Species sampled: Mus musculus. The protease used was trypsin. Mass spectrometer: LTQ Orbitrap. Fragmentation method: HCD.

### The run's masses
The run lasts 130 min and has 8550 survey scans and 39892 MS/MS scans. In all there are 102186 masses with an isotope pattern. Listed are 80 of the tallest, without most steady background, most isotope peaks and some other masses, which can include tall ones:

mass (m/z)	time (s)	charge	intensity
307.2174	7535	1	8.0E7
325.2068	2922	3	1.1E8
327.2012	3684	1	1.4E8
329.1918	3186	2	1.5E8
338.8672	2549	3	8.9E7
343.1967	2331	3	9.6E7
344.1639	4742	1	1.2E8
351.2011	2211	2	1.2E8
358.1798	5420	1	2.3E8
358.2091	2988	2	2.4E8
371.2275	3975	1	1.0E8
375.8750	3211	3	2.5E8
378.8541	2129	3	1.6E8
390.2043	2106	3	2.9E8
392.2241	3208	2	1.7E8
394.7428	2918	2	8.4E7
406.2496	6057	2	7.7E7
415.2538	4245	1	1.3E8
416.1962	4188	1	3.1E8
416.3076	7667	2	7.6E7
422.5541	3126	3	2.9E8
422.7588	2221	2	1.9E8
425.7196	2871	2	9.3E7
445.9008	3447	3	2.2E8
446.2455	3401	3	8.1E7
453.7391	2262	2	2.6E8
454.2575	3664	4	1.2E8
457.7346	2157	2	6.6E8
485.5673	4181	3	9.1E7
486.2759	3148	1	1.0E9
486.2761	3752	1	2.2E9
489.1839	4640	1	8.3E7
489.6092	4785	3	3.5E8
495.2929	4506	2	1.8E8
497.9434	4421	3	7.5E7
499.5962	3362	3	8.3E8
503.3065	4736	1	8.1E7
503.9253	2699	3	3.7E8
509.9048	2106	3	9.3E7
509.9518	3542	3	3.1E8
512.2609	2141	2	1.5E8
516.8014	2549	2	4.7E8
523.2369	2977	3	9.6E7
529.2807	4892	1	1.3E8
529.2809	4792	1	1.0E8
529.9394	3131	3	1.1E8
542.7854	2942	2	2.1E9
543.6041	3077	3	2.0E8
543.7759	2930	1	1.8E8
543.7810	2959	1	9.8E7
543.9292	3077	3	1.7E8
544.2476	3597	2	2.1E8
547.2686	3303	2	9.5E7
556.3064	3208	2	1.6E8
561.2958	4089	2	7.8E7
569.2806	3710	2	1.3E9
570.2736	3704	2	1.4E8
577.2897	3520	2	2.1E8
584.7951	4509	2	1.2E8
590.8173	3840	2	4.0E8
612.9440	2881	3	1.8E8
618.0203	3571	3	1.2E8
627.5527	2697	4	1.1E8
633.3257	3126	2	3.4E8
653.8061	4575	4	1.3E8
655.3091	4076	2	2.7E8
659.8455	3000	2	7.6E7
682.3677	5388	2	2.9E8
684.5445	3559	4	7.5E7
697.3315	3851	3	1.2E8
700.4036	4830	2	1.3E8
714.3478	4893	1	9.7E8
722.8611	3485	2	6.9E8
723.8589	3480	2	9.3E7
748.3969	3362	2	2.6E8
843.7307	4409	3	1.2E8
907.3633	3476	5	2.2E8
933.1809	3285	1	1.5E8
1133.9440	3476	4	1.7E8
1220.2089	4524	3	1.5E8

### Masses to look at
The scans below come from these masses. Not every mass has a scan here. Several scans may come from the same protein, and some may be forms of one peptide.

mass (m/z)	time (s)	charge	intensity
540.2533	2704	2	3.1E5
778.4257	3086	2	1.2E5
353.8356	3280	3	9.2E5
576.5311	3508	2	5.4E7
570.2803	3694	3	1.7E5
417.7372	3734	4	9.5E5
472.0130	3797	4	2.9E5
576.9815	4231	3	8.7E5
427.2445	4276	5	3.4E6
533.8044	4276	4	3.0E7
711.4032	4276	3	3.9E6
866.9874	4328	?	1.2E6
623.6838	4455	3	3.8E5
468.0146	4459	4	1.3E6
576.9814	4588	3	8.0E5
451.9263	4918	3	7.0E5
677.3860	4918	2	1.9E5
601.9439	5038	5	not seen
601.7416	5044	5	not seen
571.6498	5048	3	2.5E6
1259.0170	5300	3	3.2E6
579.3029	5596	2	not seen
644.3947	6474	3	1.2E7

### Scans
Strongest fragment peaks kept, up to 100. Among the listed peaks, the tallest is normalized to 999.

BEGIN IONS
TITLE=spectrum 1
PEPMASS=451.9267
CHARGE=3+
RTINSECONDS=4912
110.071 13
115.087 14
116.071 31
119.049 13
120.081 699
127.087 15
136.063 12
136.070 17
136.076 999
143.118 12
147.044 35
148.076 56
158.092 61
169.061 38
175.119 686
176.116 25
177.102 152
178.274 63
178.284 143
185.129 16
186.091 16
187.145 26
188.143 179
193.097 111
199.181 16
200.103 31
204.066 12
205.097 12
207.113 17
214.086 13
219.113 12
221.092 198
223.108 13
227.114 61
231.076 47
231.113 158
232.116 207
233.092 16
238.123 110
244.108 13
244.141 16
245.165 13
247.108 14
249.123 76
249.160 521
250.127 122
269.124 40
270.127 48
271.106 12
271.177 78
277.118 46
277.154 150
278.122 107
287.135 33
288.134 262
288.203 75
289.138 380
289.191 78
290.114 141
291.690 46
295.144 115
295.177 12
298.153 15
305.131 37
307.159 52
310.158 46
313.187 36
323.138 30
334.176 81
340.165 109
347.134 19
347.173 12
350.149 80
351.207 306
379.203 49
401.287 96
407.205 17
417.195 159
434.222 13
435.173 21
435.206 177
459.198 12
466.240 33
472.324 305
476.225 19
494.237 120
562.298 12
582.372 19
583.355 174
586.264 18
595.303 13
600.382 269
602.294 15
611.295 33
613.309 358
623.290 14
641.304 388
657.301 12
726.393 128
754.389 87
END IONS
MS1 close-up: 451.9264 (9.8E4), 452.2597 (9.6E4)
Rank 1: SRYSFIQALIR
ID confidence: 0.99
From: MKIAA0225 protein (Nup205, Q6ZQG1)
Fragment matches: 175.119 = y1, 288.203 = y2, 401.287 = y3, 472.324 = y4, 600.382 = y5, 244.141 = b2, 407.205 = b3, 494.237 = b4, 641.304 = b5, 754.389 = b6, 158.092 = y1-NH3, 271.177 = y2-NH3, 583.355 = y5-NH3, 227.114 = b2-NH3, 476.225 = b4-H2O, 623.290 = b5-H2O, 466.240 = a4, 613.309 = a5, 726.393 = a6, 185.129 = AL internal, 200.103 = QA internal, 313.187 = IQA internal, 120.081 = imm(F), 136.076 = imm(Y)

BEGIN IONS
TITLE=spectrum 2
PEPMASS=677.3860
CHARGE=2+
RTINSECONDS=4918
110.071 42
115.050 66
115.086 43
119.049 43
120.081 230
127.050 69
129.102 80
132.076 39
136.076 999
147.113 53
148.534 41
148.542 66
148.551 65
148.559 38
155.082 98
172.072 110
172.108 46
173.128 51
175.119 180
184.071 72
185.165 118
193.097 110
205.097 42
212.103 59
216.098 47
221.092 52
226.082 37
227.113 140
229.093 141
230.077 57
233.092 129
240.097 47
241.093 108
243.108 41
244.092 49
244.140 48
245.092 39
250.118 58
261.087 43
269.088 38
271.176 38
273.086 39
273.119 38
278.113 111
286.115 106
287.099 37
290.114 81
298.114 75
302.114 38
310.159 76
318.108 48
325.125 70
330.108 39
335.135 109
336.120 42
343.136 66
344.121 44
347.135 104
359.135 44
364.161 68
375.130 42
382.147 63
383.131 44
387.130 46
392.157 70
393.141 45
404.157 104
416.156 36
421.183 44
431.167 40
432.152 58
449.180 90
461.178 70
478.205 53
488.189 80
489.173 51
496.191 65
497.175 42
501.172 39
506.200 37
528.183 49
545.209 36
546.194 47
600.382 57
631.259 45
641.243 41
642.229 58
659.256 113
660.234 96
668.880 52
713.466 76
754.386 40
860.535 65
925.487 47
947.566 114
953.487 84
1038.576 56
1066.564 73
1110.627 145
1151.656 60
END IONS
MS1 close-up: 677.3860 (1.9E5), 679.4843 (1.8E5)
Same neutral mass as scan 1, at another charge and at about the same time. Recurring here: that scan's b2, b6, y1 and y5.
Rank 1: SRYSFIQALIR
ID confidence: 0.99
From: MKIAA0225 protein (Nup205, Q6ZQG1)
Fragment matches: 175.119 = y1, 600.382 = y5, 713.466 = y6, 860.535 = y7, 947.566 = y8, 1110.627 = y9, 244.140 = b2, 754.386 = b6, 953.487 = b8, 1066.564 = b9, 271.176 = y2-NH3, 227.113 = b2-NH3, 925.487 = a8, 1038.576 = a9, 120.081 = imm(F), 136.076 = imm(Y)

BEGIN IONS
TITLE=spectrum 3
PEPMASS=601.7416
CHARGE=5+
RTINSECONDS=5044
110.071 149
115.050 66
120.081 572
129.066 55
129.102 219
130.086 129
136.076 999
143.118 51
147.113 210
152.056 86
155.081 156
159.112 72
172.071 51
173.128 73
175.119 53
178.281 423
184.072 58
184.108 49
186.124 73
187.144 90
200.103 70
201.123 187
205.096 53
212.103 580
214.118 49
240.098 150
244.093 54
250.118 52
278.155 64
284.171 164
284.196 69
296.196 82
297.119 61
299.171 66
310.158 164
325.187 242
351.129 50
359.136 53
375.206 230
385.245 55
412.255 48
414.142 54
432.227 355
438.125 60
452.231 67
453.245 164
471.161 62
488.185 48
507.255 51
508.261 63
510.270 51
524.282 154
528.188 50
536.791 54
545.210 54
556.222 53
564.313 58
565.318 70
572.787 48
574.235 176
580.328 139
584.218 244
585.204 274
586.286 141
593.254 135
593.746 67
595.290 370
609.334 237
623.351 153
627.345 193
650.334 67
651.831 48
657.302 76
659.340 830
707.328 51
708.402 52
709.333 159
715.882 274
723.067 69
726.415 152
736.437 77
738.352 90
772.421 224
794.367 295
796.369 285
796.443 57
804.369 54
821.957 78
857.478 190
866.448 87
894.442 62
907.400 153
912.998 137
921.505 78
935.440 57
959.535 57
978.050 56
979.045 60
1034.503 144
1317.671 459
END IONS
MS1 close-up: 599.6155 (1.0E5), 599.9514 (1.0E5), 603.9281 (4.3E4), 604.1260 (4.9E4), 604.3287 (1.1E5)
Rank 1: VTIAQGGVLPNIQAVLLPK(+226.08)KTESHHK
ID confidence: 0.85
From: Histone H2A type 1-B (H2ac4, C0HKE1) (or a close relative)
Fragment matches: 147.113 = y1, 284.171 = y2, 508.261 = y4, 738.352 = y6, 866.448 = y7, 1317.671 = y9, 659.340 = y9++, 715.882 = y10++, 772.421 = y11++, 821.957 = y12++, 857.478 = y13++, 921.505 = y14++, 978.050 = y15++, 201.123 = b2, 385.245 = b4, 627.345 = b7, 726.415 = b8, 129.102 = y1-H2O, 130.086 = y1-NH3, 650.334 = y9-H2O++, 912.998 = y14-NH3++, 296.196 = b3-H2O, 609.334 = b7-H2O, 708.402 = b8-H2O, 173.128 = a2, 214.118 = GGV internal, 284.196 = AVL internal, 299.171 = QAV internal, 325.187 = LPN internal, 412.255 = IQAV internal, 453.245 = PNIQ internal, 524.282 = PNIQA internal, 565.318 = LPK(+226.08) internal, 580.328 = PK(+226.08)K internal, 623.351 = PNIQAV internal, 110.071 = imm(H)

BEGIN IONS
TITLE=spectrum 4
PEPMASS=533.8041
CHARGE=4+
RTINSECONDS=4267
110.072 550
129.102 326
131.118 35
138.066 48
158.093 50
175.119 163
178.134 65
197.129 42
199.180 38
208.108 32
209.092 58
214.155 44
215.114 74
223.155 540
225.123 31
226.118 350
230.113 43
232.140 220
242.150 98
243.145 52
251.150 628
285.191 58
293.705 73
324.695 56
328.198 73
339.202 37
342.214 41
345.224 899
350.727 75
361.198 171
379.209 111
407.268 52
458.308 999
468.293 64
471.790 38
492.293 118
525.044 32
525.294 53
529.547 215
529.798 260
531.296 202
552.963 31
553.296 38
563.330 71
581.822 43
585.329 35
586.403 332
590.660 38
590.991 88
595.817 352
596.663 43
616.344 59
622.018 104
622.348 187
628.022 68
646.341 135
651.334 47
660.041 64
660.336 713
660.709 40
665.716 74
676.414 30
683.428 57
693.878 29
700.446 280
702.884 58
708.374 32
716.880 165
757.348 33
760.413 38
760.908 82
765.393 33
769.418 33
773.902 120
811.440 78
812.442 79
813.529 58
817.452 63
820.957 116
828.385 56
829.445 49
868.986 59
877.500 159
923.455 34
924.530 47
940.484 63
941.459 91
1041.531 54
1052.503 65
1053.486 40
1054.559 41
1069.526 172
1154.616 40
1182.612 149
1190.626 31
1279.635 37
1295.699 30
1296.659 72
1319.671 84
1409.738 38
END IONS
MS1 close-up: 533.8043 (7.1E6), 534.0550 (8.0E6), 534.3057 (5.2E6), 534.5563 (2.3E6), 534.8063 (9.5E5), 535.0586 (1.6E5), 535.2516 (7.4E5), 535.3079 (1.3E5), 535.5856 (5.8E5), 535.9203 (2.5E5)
Rank 1: HLQLAIRNDEELNKLLGR
ID confidence: 0.99
From: Histone H2A type 1-B (H2ac4, C0HKE1) (or a close relative)
Fragment matches: 175.119 = y1, 232.140 = y2, 345.224 = y3, 458.308 = y4, 586.403 = y5, 293.705 = y5++, 700.446 = y6, 350.727 = y6++, 813.529 = y7, 407.268 = y7++, 471.790 = y8++, 820.957 = y14++, 877.500 = y15++, 585.329 = y15+++, 628.022 = y16+++, 665.716 = y17+++, 251.150 = b2, 379.209 = b3, 492.293 = b4, 563.330 = b5, 676.414 = b6, 531.296 = b9++, 1190.626 = b10, 595.817 = b10++, 1319.671 = b11, 660.336 = b11++, 716.880 = b12++, 773.902 = b13++, 596.663 = b15+++, 158.093 = y1-NH3, 215.114 = y2-NH3, 328.198 = y3-NH3, 285.191 = y5-NH3++, 342.214 = y6-NH3++, 812.442 = y14-NH3++, 868.986 = y15-NH3++, 361.198 = b3-H2O, 651.334 = b11-H2O++, 708.374 = b12-NH3++, 765.393 = b13-NH3++, 223.155 = a2, 529.547 = precursor-NH3++++, 214.155 = LQ-CO internal, 242.150 = LQ internal, 243.145 = NK internal, 110.072 = imm(H), 529.798 = precursor-NH3++++ isotope

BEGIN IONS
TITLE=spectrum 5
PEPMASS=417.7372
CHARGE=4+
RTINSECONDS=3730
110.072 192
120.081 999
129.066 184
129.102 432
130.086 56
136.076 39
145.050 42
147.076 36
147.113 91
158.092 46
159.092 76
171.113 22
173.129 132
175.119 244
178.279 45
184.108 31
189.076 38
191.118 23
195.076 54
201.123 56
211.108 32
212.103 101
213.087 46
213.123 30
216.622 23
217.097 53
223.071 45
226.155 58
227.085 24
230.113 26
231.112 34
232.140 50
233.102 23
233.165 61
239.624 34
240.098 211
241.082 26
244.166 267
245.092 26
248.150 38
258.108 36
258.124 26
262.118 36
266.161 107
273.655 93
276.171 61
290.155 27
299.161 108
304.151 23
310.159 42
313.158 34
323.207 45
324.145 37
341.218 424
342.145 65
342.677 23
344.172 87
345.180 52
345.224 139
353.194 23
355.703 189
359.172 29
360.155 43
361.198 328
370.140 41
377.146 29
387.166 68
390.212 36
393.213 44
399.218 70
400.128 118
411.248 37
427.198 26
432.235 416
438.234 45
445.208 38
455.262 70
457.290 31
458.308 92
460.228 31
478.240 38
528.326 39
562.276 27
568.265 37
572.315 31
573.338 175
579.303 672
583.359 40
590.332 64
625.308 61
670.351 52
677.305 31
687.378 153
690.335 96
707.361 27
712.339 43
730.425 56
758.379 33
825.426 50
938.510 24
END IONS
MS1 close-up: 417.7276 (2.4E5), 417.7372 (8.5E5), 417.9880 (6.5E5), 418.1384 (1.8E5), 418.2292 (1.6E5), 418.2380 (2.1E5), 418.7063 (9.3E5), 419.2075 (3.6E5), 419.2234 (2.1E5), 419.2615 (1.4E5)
Rank 1: HKPDFISLFKNPPK
ID confidence: 0.99
From: MKIAA0225 protein (Nup205, Q6ZQG1)
Fragment matches: 147.113 = y1, 244.166 = y2, 341.218 = y3, 171.113 = y3++, 455.262 = y4, 583.359 = y5, 730.425 = y6, 266.161 = b2, 478.240 = b4, 239.624 = b4++, 625.308 = b5, 313.158 = b5++, 825.426 = b7, 938.510 = b8, 129.102 = y1-H2O, 130.086 = y1-NH3, 226.155 = y2-H2O, 323.207 = y3-H2O, 438.234 = y4-NH3, 248.150 = b2-H2O, 460.228 = b4-H2O, 231.112 = b4-NH3++, 304.151 = b5-H2O++, 360.155 = PDF internal, 390.212 = FKN internal, 110.072 = imm(H), 120.081 = imm(F)

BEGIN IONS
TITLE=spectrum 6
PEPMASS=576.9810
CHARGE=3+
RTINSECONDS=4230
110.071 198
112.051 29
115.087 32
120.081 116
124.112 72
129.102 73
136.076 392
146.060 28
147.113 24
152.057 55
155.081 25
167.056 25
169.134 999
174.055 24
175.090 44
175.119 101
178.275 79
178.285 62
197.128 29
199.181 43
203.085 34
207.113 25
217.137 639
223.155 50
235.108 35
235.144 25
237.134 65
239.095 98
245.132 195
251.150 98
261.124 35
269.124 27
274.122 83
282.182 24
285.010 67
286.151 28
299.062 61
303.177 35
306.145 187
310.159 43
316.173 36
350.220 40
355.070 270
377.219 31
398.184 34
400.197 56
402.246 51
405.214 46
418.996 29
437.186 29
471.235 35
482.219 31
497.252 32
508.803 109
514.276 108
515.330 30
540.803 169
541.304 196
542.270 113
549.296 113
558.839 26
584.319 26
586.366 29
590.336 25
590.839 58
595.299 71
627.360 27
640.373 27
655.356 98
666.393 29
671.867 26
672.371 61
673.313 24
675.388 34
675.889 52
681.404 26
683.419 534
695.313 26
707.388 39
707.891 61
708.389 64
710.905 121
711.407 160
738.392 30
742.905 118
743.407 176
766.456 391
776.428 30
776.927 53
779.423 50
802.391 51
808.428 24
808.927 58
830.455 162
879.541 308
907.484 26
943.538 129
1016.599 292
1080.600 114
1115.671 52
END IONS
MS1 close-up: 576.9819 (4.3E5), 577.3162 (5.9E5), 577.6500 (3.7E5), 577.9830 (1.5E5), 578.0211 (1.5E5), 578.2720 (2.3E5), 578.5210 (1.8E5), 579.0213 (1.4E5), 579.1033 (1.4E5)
Rank 1: LMAAYVHLM(+15.99)PALVQR
ID confidence: 0.99
From: Mitochondrial import inner membrane translocase subunit Tim10 B (Timm10b, Q9WV96)
Fragment matches: 175.119 = y1, 303.177 = y2, 402.246 = y3, 515.330 = y4, 586.366 = y5, 683.419 = y6, 830.455 = y7, 943.538 = y8, 1080.600 = y9, 540.803 = y9++, 590.336 = y10++, 671.867 = y11++, 707.388 = y12++, 742.905 = y13++, 808.428 = y14++, 245.132 = b2, 286.151 = y2-NH3, 666.393 = y6-NH3, 766.456 = y7-CH4SO, 879.541 = y8-CH4SO, 1016.599 = y9-CH4SO, 508.803 = y9-CH4SO++, 1115.671 = y10-CH4SO, 675.388 = y12-CH4SO++, 710.905 = y13-CH4SO++, 776.428 = y14-CH4SO++, 217.137 = a2, 274.122 = MAA internal, 282.182 = PAL internal, 306.145 = AAY internal, 350.220 = VHL internal, 398.184 = HLM(+15.99) internal, 400.197 = YVH internal, 405.214 = AAYV internal, 437.186 = MAAY internal, 471.235 = AYVH internal, 497.252 = VHLM(+15.99) internal, 110.071 = imm(H), 136.076 = imm(Y), 541.304 = y9++ isotope, 675.889 = y12-CH4SO++ isotope, 707.891 = y12++ isotope, 708.389 = y12++ 2nd isotope, 711.407 = y13-CH4SO++ isotope, 743.407 = y13++ isotope, 776.927 = y14-CH4SO++ isotope

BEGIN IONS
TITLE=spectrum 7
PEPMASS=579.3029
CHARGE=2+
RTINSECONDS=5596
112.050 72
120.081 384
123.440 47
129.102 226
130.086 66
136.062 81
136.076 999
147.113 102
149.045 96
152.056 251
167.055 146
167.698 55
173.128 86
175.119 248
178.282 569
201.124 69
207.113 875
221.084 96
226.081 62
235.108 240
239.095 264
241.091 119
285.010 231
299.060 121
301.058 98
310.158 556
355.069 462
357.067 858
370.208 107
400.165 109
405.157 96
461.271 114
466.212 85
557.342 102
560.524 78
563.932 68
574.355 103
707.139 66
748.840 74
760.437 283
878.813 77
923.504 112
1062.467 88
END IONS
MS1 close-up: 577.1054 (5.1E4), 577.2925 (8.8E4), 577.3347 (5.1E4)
Rank 1: SFYWLSNLK
ID confidence: 0.90
From: Zinc finger protein 760 (Zfp760, Q5U4A6)
Fragment matches: 147.113 = y1, 461.271 = y4, 574.355 = y5, 760.437 = y6, 923.504 = y7, 235.108 = b2, 129.102 = y1-H2O, 130.086 = y1-NH3, 207.113 = a2, 120.081 = imm(F), 136.076 = imm(Y)

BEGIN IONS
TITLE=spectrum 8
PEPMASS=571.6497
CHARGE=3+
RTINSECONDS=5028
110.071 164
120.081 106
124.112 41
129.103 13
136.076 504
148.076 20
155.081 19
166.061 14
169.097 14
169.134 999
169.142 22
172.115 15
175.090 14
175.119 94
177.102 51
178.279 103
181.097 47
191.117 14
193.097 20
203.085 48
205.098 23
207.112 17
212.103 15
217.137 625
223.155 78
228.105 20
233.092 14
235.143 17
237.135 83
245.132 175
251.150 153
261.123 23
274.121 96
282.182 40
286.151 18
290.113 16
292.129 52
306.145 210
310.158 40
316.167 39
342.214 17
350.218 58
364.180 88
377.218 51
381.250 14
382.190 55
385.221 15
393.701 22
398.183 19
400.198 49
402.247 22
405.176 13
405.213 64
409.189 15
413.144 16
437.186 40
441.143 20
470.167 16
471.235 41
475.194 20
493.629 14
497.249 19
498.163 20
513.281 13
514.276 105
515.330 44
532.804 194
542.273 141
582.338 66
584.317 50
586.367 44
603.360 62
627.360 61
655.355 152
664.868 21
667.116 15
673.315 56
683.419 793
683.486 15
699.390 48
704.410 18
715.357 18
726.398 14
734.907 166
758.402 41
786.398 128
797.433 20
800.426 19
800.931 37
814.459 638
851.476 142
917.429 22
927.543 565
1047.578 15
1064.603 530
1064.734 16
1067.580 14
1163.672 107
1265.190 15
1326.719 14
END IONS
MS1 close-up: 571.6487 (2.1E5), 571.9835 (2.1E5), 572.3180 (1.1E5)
Compared with scan 6, the neutral mass is about 15.99 Da lighter. Recurring here: that scan's b2, y1, y3, y4, y5 and y6. Shifted by that mass, divided by the ion's charge: that scan's y7 to 814.459, y8 to 927.543, y9 to 1064.603, y9++ to 532.804, y10++ to 582.338.
Rank 1: LMAAYVHLMPALVQR
ID confidence: 0.99
From: Mitochondrial import inner membrane translocase subunit Tim10 B (Timm10b, Q9WV96)
Fragment matches: 175.119 = y1, 402.247 = y3, 515.330 = y4, 586.367 = y5, 683.419 = y6, 342.214 = y6++, 814.459 = y7, 927.543 = y8, 1064.603 = y9, 532.804 = y9++, 1163.672 = y10, 582.338 = y10++, 699.390 = y12++, 734.907 = y13++, 800.426 = y14++, 245.132 = b2, 316.167 = b3, 786.398 = b7, 393.701 = b7++, 286.151 = y2-NH3, 385.221 = y3-NH3, 797.433 = y7-NH3, 1047.578 = y9-NH3, 655.355 = y11-NH3++, 726.398 = y13-NH3++, 217.137 = a2, 758.402 = a7, 169.097 = PA internal, 175.090 = MA-CO internal, 203.085 = MA internal, 223.155 = HL-CO internal, 237.135 = VH internal, 251.150 = HL internal, 274.121 = MAA internal, 282.182 = PAL internal, 306.145 = AAY internal, 350.218 = VHL internal, 381.250 = PALV internal, 382.190 = HLM internal, 400.198 = YVH internal, 405.213 = AAYV internal, 437.186 = MAAY internal, 471.235 = AYVH internal, 513.281 = YVHL internal, 110.071 = imm(H), 136.076 = imm(Y), 800.931 = y14++ isotope

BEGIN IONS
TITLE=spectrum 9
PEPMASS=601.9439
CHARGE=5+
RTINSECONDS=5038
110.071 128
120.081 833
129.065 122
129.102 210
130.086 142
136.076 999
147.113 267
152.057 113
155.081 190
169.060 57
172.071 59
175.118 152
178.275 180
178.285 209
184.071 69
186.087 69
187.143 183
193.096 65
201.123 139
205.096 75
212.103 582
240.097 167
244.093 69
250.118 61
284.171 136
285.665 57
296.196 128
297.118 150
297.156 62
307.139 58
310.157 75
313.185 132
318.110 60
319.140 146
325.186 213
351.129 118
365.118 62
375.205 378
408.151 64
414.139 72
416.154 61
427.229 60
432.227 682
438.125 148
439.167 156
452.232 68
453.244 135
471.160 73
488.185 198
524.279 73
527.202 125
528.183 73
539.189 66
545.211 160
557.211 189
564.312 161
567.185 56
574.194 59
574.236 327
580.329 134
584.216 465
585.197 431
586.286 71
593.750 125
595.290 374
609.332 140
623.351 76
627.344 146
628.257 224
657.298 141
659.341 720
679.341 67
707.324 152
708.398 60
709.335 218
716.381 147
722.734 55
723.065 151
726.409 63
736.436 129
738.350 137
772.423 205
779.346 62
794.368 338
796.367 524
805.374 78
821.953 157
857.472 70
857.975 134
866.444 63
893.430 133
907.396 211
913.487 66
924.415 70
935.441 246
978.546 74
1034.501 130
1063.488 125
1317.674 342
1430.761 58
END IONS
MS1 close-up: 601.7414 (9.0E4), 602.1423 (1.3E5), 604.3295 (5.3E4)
Rank 1: VTIAQGGVLPNIQAVLLPK(+226.08)KTESHHK isolated at M+1
ID confidence: 0.85
From: Histone H2A type 1-B (H2ac4, C0HKE1) (or a close relative)
Fragment matches: 147.113 = y1, 284.171 = y2, 738.350 = y6, 866.444 = y7, 1317.674 = y9, 659.341 = y9++, 1430.761 = y10, 772.423 = y11++, 821.953 = y12++, 857.472 = y13++, 722.734 = y17+++, 201.123 = b2, 627.344 = b7, 726.409 = b8, 129.102 = y1-H2O, 130.086 = y1-NH3, 310.157 = y5-H2O++, 296.196 = b3-H2O, 609.332 = b7-H2O, 708.398 = b8-H2O, 110.071 = imm(H), 723.065 = y17+++ isotope, 857.975 = y13++ isotope

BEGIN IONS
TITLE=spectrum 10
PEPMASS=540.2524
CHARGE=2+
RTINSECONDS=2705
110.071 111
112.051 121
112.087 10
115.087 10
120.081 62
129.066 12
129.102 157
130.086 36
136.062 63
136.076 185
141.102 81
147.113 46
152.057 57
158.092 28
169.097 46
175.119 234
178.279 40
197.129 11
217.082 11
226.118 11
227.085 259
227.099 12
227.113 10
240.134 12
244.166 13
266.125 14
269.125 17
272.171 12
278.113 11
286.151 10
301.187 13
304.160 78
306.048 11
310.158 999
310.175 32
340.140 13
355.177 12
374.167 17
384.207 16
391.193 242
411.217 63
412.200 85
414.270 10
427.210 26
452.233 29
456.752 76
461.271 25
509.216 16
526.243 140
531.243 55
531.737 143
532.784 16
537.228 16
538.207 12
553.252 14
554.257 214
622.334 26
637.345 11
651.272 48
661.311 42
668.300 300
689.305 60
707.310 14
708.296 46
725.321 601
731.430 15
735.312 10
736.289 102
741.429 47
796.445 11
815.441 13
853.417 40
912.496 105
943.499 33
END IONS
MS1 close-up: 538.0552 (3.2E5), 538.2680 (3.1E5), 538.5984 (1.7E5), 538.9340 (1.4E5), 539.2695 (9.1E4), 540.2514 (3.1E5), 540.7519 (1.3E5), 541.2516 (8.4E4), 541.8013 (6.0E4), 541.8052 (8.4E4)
Rank 1: K(+226.08)GNYSER
ID confidence: 0.90
From: Histone H2A type 1-B (H2ac4, C0HKE1) (or a close relative)
Fragment matches: 175.119 = y1, 304.160 = y2, 391.193 = y3, 554.257 = y4, 668.300 = y5, 725.321 = y6, 412.200 = b2, 526.243 = b3, 689.305 = b4, 158.092 = y1-NH3, 286.151 = y2-H2O, 374.167 = y3-NH3, 537.228 = y4-NH3, 651.272 = y5-NH3, 707.310 = y6-H2O, 708.296 = y6-NH3, 509.216 = b3-NH3, 384.207 = a2, 661.311 = a4, 531.243 = precursor-H2O++, 531.737 = precursor-NH3++, 217.082 = SE internal, 278.113 = NY internal, 112.087 = imm(R-NH3), 136.076 = imm(Y)

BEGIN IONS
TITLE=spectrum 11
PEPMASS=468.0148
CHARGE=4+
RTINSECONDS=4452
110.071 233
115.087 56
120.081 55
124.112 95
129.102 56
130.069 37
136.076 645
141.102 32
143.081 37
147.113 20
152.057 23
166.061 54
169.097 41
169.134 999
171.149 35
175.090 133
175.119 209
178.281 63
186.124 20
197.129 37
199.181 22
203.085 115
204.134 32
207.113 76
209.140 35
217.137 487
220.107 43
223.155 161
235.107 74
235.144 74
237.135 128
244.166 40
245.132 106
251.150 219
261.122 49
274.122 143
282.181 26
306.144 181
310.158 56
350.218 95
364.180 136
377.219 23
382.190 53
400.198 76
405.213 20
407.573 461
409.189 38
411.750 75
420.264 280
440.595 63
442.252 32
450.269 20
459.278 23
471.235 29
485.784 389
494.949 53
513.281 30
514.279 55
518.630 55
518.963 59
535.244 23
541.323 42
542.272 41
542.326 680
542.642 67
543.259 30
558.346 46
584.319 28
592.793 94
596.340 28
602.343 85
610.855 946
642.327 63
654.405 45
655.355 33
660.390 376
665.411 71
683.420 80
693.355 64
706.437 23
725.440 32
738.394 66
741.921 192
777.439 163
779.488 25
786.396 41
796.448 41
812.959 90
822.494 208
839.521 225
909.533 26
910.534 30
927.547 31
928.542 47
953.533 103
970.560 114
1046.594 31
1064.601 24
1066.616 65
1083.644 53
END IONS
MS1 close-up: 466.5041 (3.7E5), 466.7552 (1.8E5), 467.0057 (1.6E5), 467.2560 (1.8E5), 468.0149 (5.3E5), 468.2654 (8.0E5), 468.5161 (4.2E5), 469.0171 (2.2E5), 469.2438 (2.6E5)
Relative to scan 8, the neutral mass is about 156.10 Da heavier. The peaks in common include that scan's b2, b7 and y1. Shifted by that mass, divided by the ion's charge: that scan's y3 to 558.346 (y4 here), y6 to 839.521 (y7 here), y6++ to 420.264 (y7++ here), y7 to 970.560 (y8 here), y8 to 1083.644 (y9 here).
Rank 1: LMAAYVHLMPALVQRR
ID confidence: 0.99
From: Mitochondrial import inner membrane translocase subunit Tim10 B (Timm10b, Q9WV96)
Fragment matches: 175.119 = y1, 459.278 = y3, 558.346 = y4, 839.521 = y7, 420.264 = y7++, 970.560 = y8, 485.784 = y8++, 1083.644 = y9, 542.326 = y9++, 610.855 = y10++, 407.573 = y10+++, 660.390 = y11++, 440.595 = y11+++, 741.921 = y12++, 494.949 = y12+++, 777.439 = y13++, 518.630 = y13+++, 812.959 = y14++, 245.132 = b2, 786.396 = b7, 442.252 = y3-NH3, 541.323 = y4-NH3, 654.405 = y5-NH3, 725.440 = y6-NH3, 822.494 = y7-NH3, 411.750 = y7-NH3++, 953.533 = y8-NH3, 1066.616 = y9-NH3, 602.343 = y10-NH3++, 217.137 = a2, 115.087 = AA-CO internal, 141.102 = PA-CO internal, 143.081 = AA internal, 169.097 = PA internal, 175.090 = MA-CO internal, 203.085 = MA internal, 207.113 = AY-CO internal, 209.140 = VH-CO internal, 223.155 = HL-CO internal, 235.107 = AY internal, 237.135 = VH internal, 251.150 = HL internal, 274.122 = MAA internal, 282.181 = PAL internal, 306.144 = AAY internal, 350.218 = VHL internal, 382.190 = HLM internal, 400.198 = YVH internal, 405.213 = AAYV internal, 471.235 = AYVH internal, 513.281 = YVHL internal, 665.411 = PALVQR internal, 110.071 = imm(H), 136.076 = imm(Y), 518.963 = y13+++ isotope

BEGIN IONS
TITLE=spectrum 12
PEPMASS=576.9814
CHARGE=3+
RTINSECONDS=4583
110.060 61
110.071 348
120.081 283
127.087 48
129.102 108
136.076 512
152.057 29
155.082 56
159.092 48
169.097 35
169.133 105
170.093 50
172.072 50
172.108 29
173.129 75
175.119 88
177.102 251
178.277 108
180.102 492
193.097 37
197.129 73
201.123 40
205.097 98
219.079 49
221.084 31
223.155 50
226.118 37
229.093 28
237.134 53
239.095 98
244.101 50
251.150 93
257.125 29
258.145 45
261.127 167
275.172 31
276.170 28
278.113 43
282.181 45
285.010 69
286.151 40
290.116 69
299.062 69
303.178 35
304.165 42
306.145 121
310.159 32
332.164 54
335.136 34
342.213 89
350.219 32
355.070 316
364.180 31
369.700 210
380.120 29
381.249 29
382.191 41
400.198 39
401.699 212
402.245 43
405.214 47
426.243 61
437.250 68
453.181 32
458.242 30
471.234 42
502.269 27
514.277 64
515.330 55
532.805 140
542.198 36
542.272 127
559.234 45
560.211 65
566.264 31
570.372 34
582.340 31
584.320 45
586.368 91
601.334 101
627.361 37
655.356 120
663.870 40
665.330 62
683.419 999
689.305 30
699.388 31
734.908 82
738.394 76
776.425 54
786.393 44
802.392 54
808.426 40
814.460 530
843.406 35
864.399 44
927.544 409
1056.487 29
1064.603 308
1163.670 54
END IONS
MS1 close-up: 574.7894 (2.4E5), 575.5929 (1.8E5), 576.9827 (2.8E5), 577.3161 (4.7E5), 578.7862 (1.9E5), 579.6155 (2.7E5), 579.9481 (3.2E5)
Same precursor as scan 6, but 6 min later. A modification may sit on another residue here, which would move the fragments between the two sites. The peaks in common include scan 6's y1, y2, y3, y4, y5, y6 and y14++.
Rank 1: LM(+15.99)AAYVHLMPALVQR
ID confidence: 0.99
From: Mitochondrial import inner membrane translocase subunit Tim10 B (Timm10b, Q9WV96)
Fragment matches: 175.119 = y1, 303.178 = y2, 402.245 = y3, 515.330 = y4, 586.368 = y5, 683.419 = y6, 342.213 = y6++, 814.460 = y7, 927.544 = y8, 1064.603 = y9, 532.805 = y9++, 1163.670 = y10, 582.340 = y10++, 663.870 = y11++, 699.388 = y12++, 734.908 = y13++, 808.426 = y14++, 261.127 = b2, 332.164 = b3, 566.264 = b5, 665.330 = b6, 802.392 = b7, 401.699 = b7++, 458.242 = b8++, 286.151 = y2-NH3, 776.425 = y14-CH4SO++, 197.129 = b2-CH4SO, 502.269 = b5-CH4SO, 601.334 = b6-CH4SO, 738.394 = b7-CH4SO, 304.165 = a3, 169.097 = PA internal, 219.079 = M(+15.99)A internal, 223.155 = HL-CO internal, 237.134 = VH internal, 251.150 = HL internal, 282.181 = PAL internal, 290.116 = M(+15.99)AA internal, 306.145 = AAY internal, 350.219 = VHL internal, 381.249 = PALV internal, 382.191 = HLM internal, 400.198 = YVH internal, 405.214 = AAYV internal, 453.181 = M(+15.99)AAY internal, 471.234 = AYVH internal, 110.071 = imm(H), 136.076 = imm(Y)

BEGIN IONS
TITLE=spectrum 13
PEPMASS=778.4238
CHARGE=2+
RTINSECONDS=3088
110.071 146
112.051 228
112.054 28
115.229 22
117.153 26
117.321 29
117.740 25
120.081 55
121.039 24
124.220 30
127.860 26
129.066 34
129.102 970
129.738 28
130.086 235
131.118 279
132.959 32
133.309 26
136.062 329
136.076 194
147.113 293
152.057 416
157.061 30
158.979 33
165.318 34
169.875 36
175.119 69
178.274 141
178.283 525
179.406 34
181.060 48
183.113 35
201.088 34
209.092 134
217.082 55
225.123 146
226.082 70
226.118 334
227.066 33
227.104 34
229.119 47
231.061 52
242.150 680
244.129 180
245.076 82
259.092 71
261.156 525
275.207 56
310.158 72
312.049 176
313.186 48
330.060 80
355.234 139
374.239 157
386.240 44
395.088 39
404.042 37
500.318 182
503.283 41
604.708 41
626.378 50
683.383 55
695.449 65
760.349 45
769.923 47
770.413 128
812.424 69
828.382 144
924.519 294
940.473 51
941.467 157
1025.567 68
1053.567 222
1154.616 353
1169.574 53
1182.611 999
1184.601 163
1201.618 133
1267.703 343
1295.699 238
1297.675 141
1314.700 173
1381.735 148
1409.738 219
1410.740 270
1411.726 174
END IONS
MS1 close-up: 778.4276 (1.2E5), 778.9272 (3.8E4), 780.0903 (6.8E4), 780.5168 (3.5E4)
Rank 1: LQLAIRNDEELNK
ID confidence: 0.99
From: Histone H2A type 1-B (H2ac4, C0HKE1) (or a close relative)
Fragment matches: 147.113 = y1, 261.156 = y2, 374.239 = y3, 503.283 = y4, 1201.618 = y10, 1314.700 = y11, 242.150 = b2, 355.234 = b3, 695.449 = b6, 924.519 = b8, 1053.567 = b9, 1182.611 = b10, 1295.699 = b11, 1409.738 = b12, 129.102 = y1-H2O, 130.086 = y1-NH3, 244.129 = y2-NH3, 1184.601 = y10-NH3, 1297.675 = y11-NH3, 225.123 = b2-NH3, 1025.567 = a9, 1154.616 = a10, 1267.703 = a11, 1381.735 = a12, 313.186 = QLA internal, 1410.740 = b12 isotope

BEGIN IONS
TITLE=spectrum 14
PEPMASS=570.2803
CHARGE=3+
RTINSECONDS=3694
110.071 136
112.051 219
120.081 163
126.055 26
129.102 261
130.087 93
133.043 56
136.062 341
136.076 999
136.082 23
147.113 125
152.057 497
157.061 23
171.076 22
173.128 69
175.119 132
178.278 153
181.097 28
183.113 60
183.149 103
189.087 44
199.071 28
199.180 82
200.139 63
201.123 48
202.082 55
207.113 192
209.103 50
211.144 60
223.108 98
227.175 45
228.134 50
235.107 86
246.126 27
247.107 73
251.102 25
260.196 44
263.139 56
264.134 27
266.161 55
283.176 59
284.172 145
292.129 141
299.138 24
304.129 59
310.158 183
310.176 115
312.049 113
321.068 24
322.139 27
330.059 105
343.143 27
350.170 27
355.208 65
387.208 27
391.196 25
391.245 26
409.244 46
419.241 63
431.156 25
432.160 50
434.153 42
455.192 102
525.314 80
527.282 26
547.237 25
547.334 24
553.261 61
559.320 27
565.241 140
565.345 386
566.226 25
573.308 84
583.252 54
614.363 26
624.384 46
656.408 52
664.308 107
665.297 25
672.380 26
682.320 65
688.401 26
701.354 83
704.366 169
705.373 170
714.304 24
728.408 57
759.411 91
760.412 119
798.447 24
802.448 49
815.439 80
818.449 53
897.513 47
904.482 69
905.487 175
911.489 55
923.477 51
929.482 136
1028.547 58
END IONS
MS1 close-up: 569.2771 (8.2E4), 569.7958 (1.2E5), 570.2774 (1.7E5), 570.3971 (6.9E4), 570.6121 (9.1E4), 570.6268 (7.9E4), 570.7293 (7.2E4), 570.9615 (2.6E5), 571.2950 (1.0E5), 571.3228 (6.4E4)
Rank 1: ILC(+57.02)C(+57.02)ISC(+57.02)NSNIQVK
ID confidence: 0.90
From: MKIAA0225 protein (Nup205, Q6ZQG1)
Fragment matches: 147.113 = y1, 688.401 = y6, 802.448 = y7, 227.175 = b2, 387.208 = b3, 547.237 = b4, 129.102 = y1-H2O, 130.087 = y1-NH3, 199.180 = a2, 133.043 = imm(C(cam))

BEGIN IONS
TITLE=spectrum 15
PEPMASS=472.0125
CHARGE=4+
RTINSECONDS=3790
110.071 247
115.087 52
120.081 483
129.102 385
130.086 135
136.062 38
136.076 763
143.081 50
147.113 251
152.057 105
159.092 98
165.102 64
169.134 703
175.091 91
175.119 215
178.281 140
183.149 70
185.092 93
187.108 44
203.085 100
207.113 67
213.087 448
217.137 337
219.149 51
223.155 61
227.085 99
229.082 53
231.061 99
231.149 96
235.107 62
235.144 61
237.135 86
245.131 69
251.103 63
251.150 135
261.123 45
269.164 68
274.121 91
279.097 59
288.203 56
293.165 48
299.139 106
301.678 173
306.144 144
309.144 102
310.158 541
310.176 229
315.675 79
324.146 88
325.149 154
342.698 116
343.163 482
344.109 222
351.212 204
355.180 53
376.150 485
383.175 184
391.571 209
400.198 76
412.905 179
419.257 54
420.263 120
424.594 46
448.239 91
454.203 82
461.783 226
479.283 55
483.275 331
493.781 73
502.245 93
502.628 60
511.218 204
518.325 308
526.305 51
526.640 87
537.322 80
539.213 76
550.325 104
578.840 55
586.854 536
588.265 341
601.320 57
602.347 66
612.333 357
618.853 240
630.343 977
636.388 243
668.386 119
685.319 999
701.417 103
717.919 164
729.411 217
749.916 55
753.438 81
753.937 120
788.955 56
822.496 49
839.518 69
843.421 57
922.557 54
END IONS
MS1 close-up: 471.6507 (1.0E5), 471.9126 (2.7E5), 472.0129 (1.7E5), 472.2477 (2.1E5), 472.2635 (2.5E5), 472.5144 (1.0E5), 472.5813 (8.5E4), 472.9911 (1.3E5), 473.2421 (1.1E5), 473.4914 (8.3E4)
Relative to scan 11, the neutral mass is about 15.99 Da heavier. Recurring here: scan 11's b2, y1, y7 and y7++. Moved by the same mass, divided by the ion's charge: that scan's y8++ to 493.781, y9++ to 550.325, y10++ to 618.853, y10+++ to 412.905, y11++ to 668.386.
Rank 1: LMAAYVHLM(+15.99)PALVQRR
ID confidence: 0.99
From: Mitochondrial import inner membrane translocase subunit Tim10 B (Timm10b, Q9WV96)
Fragment matches: 175.119 = y1, 839.518 = y7, 420.263 = y7++, 493.781 = y8++, 550.325 = y9++, 618.853 = y10++, 412.905 = y10+++, 668.386 = y11++, 749.916 = y12++, 245.131 = b2, 822.496 = y7-NH3, 922.557 = y8-CH4SO, 461.783 = y8-CH4SO++, 518.325 = y9-CH4SO++, 586.854 = y10-CH4SO++, 636.388 = y11-CH4SO++, 717.919 = y12-CH4SO++, 217.137 = a2, 110.071 = imm(H), 136.076 = imm(Y)

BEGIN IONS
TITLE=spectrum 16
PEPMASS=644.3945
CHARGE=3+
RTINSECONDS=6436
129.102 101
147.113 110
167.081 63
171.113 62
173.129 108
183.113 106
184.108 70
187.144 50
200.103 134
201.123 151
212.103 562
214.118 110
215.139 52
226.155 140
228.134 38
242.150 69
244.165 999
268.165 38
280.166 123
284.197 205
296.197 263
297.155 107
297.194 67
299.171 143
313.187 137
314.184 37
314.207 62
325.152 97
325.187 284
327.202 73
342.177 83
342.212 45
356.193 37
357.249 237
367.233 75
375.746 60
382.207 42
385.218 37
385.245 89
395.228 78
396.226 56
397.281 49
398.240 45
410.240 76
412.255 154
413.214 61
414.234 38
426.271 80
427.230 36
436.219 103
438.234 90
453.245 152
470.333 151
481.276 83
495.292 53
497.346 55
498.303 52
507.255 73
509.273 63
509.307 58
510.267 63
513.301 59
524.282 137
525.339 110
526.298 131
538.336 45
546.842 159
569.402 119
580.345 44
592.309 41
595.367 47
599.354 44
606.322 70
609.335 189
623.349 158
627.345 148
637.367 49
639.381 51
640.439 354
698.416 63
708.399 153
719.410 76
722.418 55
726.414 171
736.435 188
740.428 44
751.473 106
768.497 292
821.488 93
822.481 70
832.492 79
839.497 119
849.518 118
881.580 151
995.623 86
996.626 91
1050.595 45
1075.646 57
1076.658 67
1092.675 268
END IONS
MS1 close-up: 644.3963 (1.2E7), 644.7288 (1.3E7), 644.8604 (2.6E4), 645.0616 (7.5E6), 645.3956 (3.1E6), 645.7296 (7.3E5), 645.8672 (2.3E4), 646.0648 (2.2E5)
Relative to scan 3, this peptide measures about 1073.51 Da lighter. The peaks in common include scan 3's b2, b4, b7, b8 and y1. Shifted by that mass: scan 3's y9 to 244.165 (y2 here).
Rank 1: VTIAQGGVLPNIQAVLLPK
ID confidence: 0.99
From: Histone H2A type 1-B (H2ac4, C0HKE1) (or a close relative)
Fragment matches: 147.113 = y1, 244.165 = y2, 357.249 = y3, 470.333 = y4, 569.402 = y5, 640.439 = y6, 768.497 = y7, 881.580 = y8, 995.623 = y9, 1092.675 = y10, 546.842 = y10++, 201.123 = b2, 314.207 = b3, 385.245 = b4, 513.301 = b5, 627.345 = b7, 726.414 = b8, 839.497 = b9, 1050.595 = b11, 129.102 = y1-H2O, 226.155 = y2-H2O, 751.473 = y7-NH3, 1075.646 = y10-NH3, 183.113 = b2-H2O, 296.197 = b3-H2O, 367.233 = b4-H2O, 495.292 = b5-H2O, 609.335 = b7-H2O, 708.399 = b8-H2O, 821.488 = b9-H2O, 173.129 = a2, 599.354 = a7, 698.416 = a8, 171.113 = AV internal, 184.108 = PN-CO internal, 187.144 = TI-CO internal, 200.103 = AQ internal, 212.103 = PN internal, 214.118 = GGV internal, 215.139 = TI internal, 228.134 = NI internal, 242.150 = IQ internal, 284.197 = AVL internal, 299.171 = QAV internal, 313.187 = IAQ internal, 325.187 = LPN internal, 327.202 = GGVL internal, 342.177 = QGGV internal, 356.193 = NIQ internal, 397.281 = AVLL internal, 412.255 = IQAV internal, 414.234 = TIAQ internal, 427.230 = NIQA internal, 453.245 = PNIQ internal, 524.282 = PNIQA internal, 623.349 = PNIQAV internal, 996.626 = y9 isotope, 1076.658 = y10-NH3 isotope

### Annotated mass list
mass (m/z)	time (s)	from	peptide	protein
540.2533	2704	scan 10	K(+226.08)GNYSER	H2ac4 (or a close relative)
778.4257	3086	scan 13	LQLAIRNDEELNK	H2ac4 (or a close relative)
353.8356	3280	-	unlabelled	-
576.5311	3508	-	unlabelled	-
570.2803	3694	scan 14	ILC(+57.02)C(+57.02)ISC(+57.02)NSNIQVK	Nup205
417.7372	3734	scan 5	HKPDFISLFKNPPK	Nup205
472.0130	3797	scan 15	LMAAYVHLM(+15.99)PALVQRR	Timm10b
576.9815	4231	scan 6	LMAAYVHLM(+15.99)PALVQR	Timm10b
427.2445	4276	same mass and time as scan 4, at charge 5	HLQLAIRNDEELNKLLGR	H2ac4 (or a close relative)
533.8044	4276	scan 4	HLQLAIRNDEELNKLLGR	H2ac4 (or a close relative)
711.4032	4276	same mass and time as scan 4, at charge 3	HLQLAIRNDEELNKLLGR	H2ac4 (or a close relative)
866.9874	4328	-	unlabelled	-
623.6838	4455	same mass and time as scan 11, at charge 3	LMAAYVHLMPALVQRR	Timm10b
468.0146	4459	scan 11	LMAAYVHLMPALVQRR	Timm10b
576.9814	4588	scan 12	LM(+15.99)AAYVHLMPALVQR	Timm10b
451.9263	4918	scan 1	SRYSFIQALIR	Nup205
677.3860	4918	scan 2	SRYSFIQALIR	Nup205
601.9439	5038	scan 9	VTIAQGGVLPNIQAVLLPK(+226.08)KTESHHK isolated at M+1	H2ac4 (or a close relative)
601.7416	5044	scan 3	VTIAQGGVLPNIQAVLLPK(+226.08)KTESHHK	H2ac4 (or a close relative)
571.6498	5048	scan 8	LMAAYVHLMPALVQR	Timm10b
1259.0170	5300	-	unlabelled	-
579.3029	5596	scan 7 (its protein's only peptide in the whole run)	SFYWLSNLK	Zfp760 (rests on one peptide)
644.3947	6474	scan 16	VTIAQGGVLPNIQAVLLPK	H2ac4 (or a close relative)

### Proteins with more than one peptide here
- Scans 1, 2, 5 and 14: 3 peptides of MKIAA0225 protein (Nup205, Q6ZQG1). These scans cover residues 105-118, 978-991 and 2046-2056 of its 2067 residues.
- Scans 3, 4, 9, 10, 13 and 16: 5 peptides of Histone H2A type 1-B (H2ac4, C0HKE1). These scans cover residues 37-43 and 83-126 of its 130 residues. Each could also come from a close relative.
- Scans 6, 8, 11, 12 and 15: 2 peptides of Mitochondrial import inner membrane translocase subunit Tim10 B (Timm10b, Q9WV96). These scans cover residues 60-75 of its 100 residues.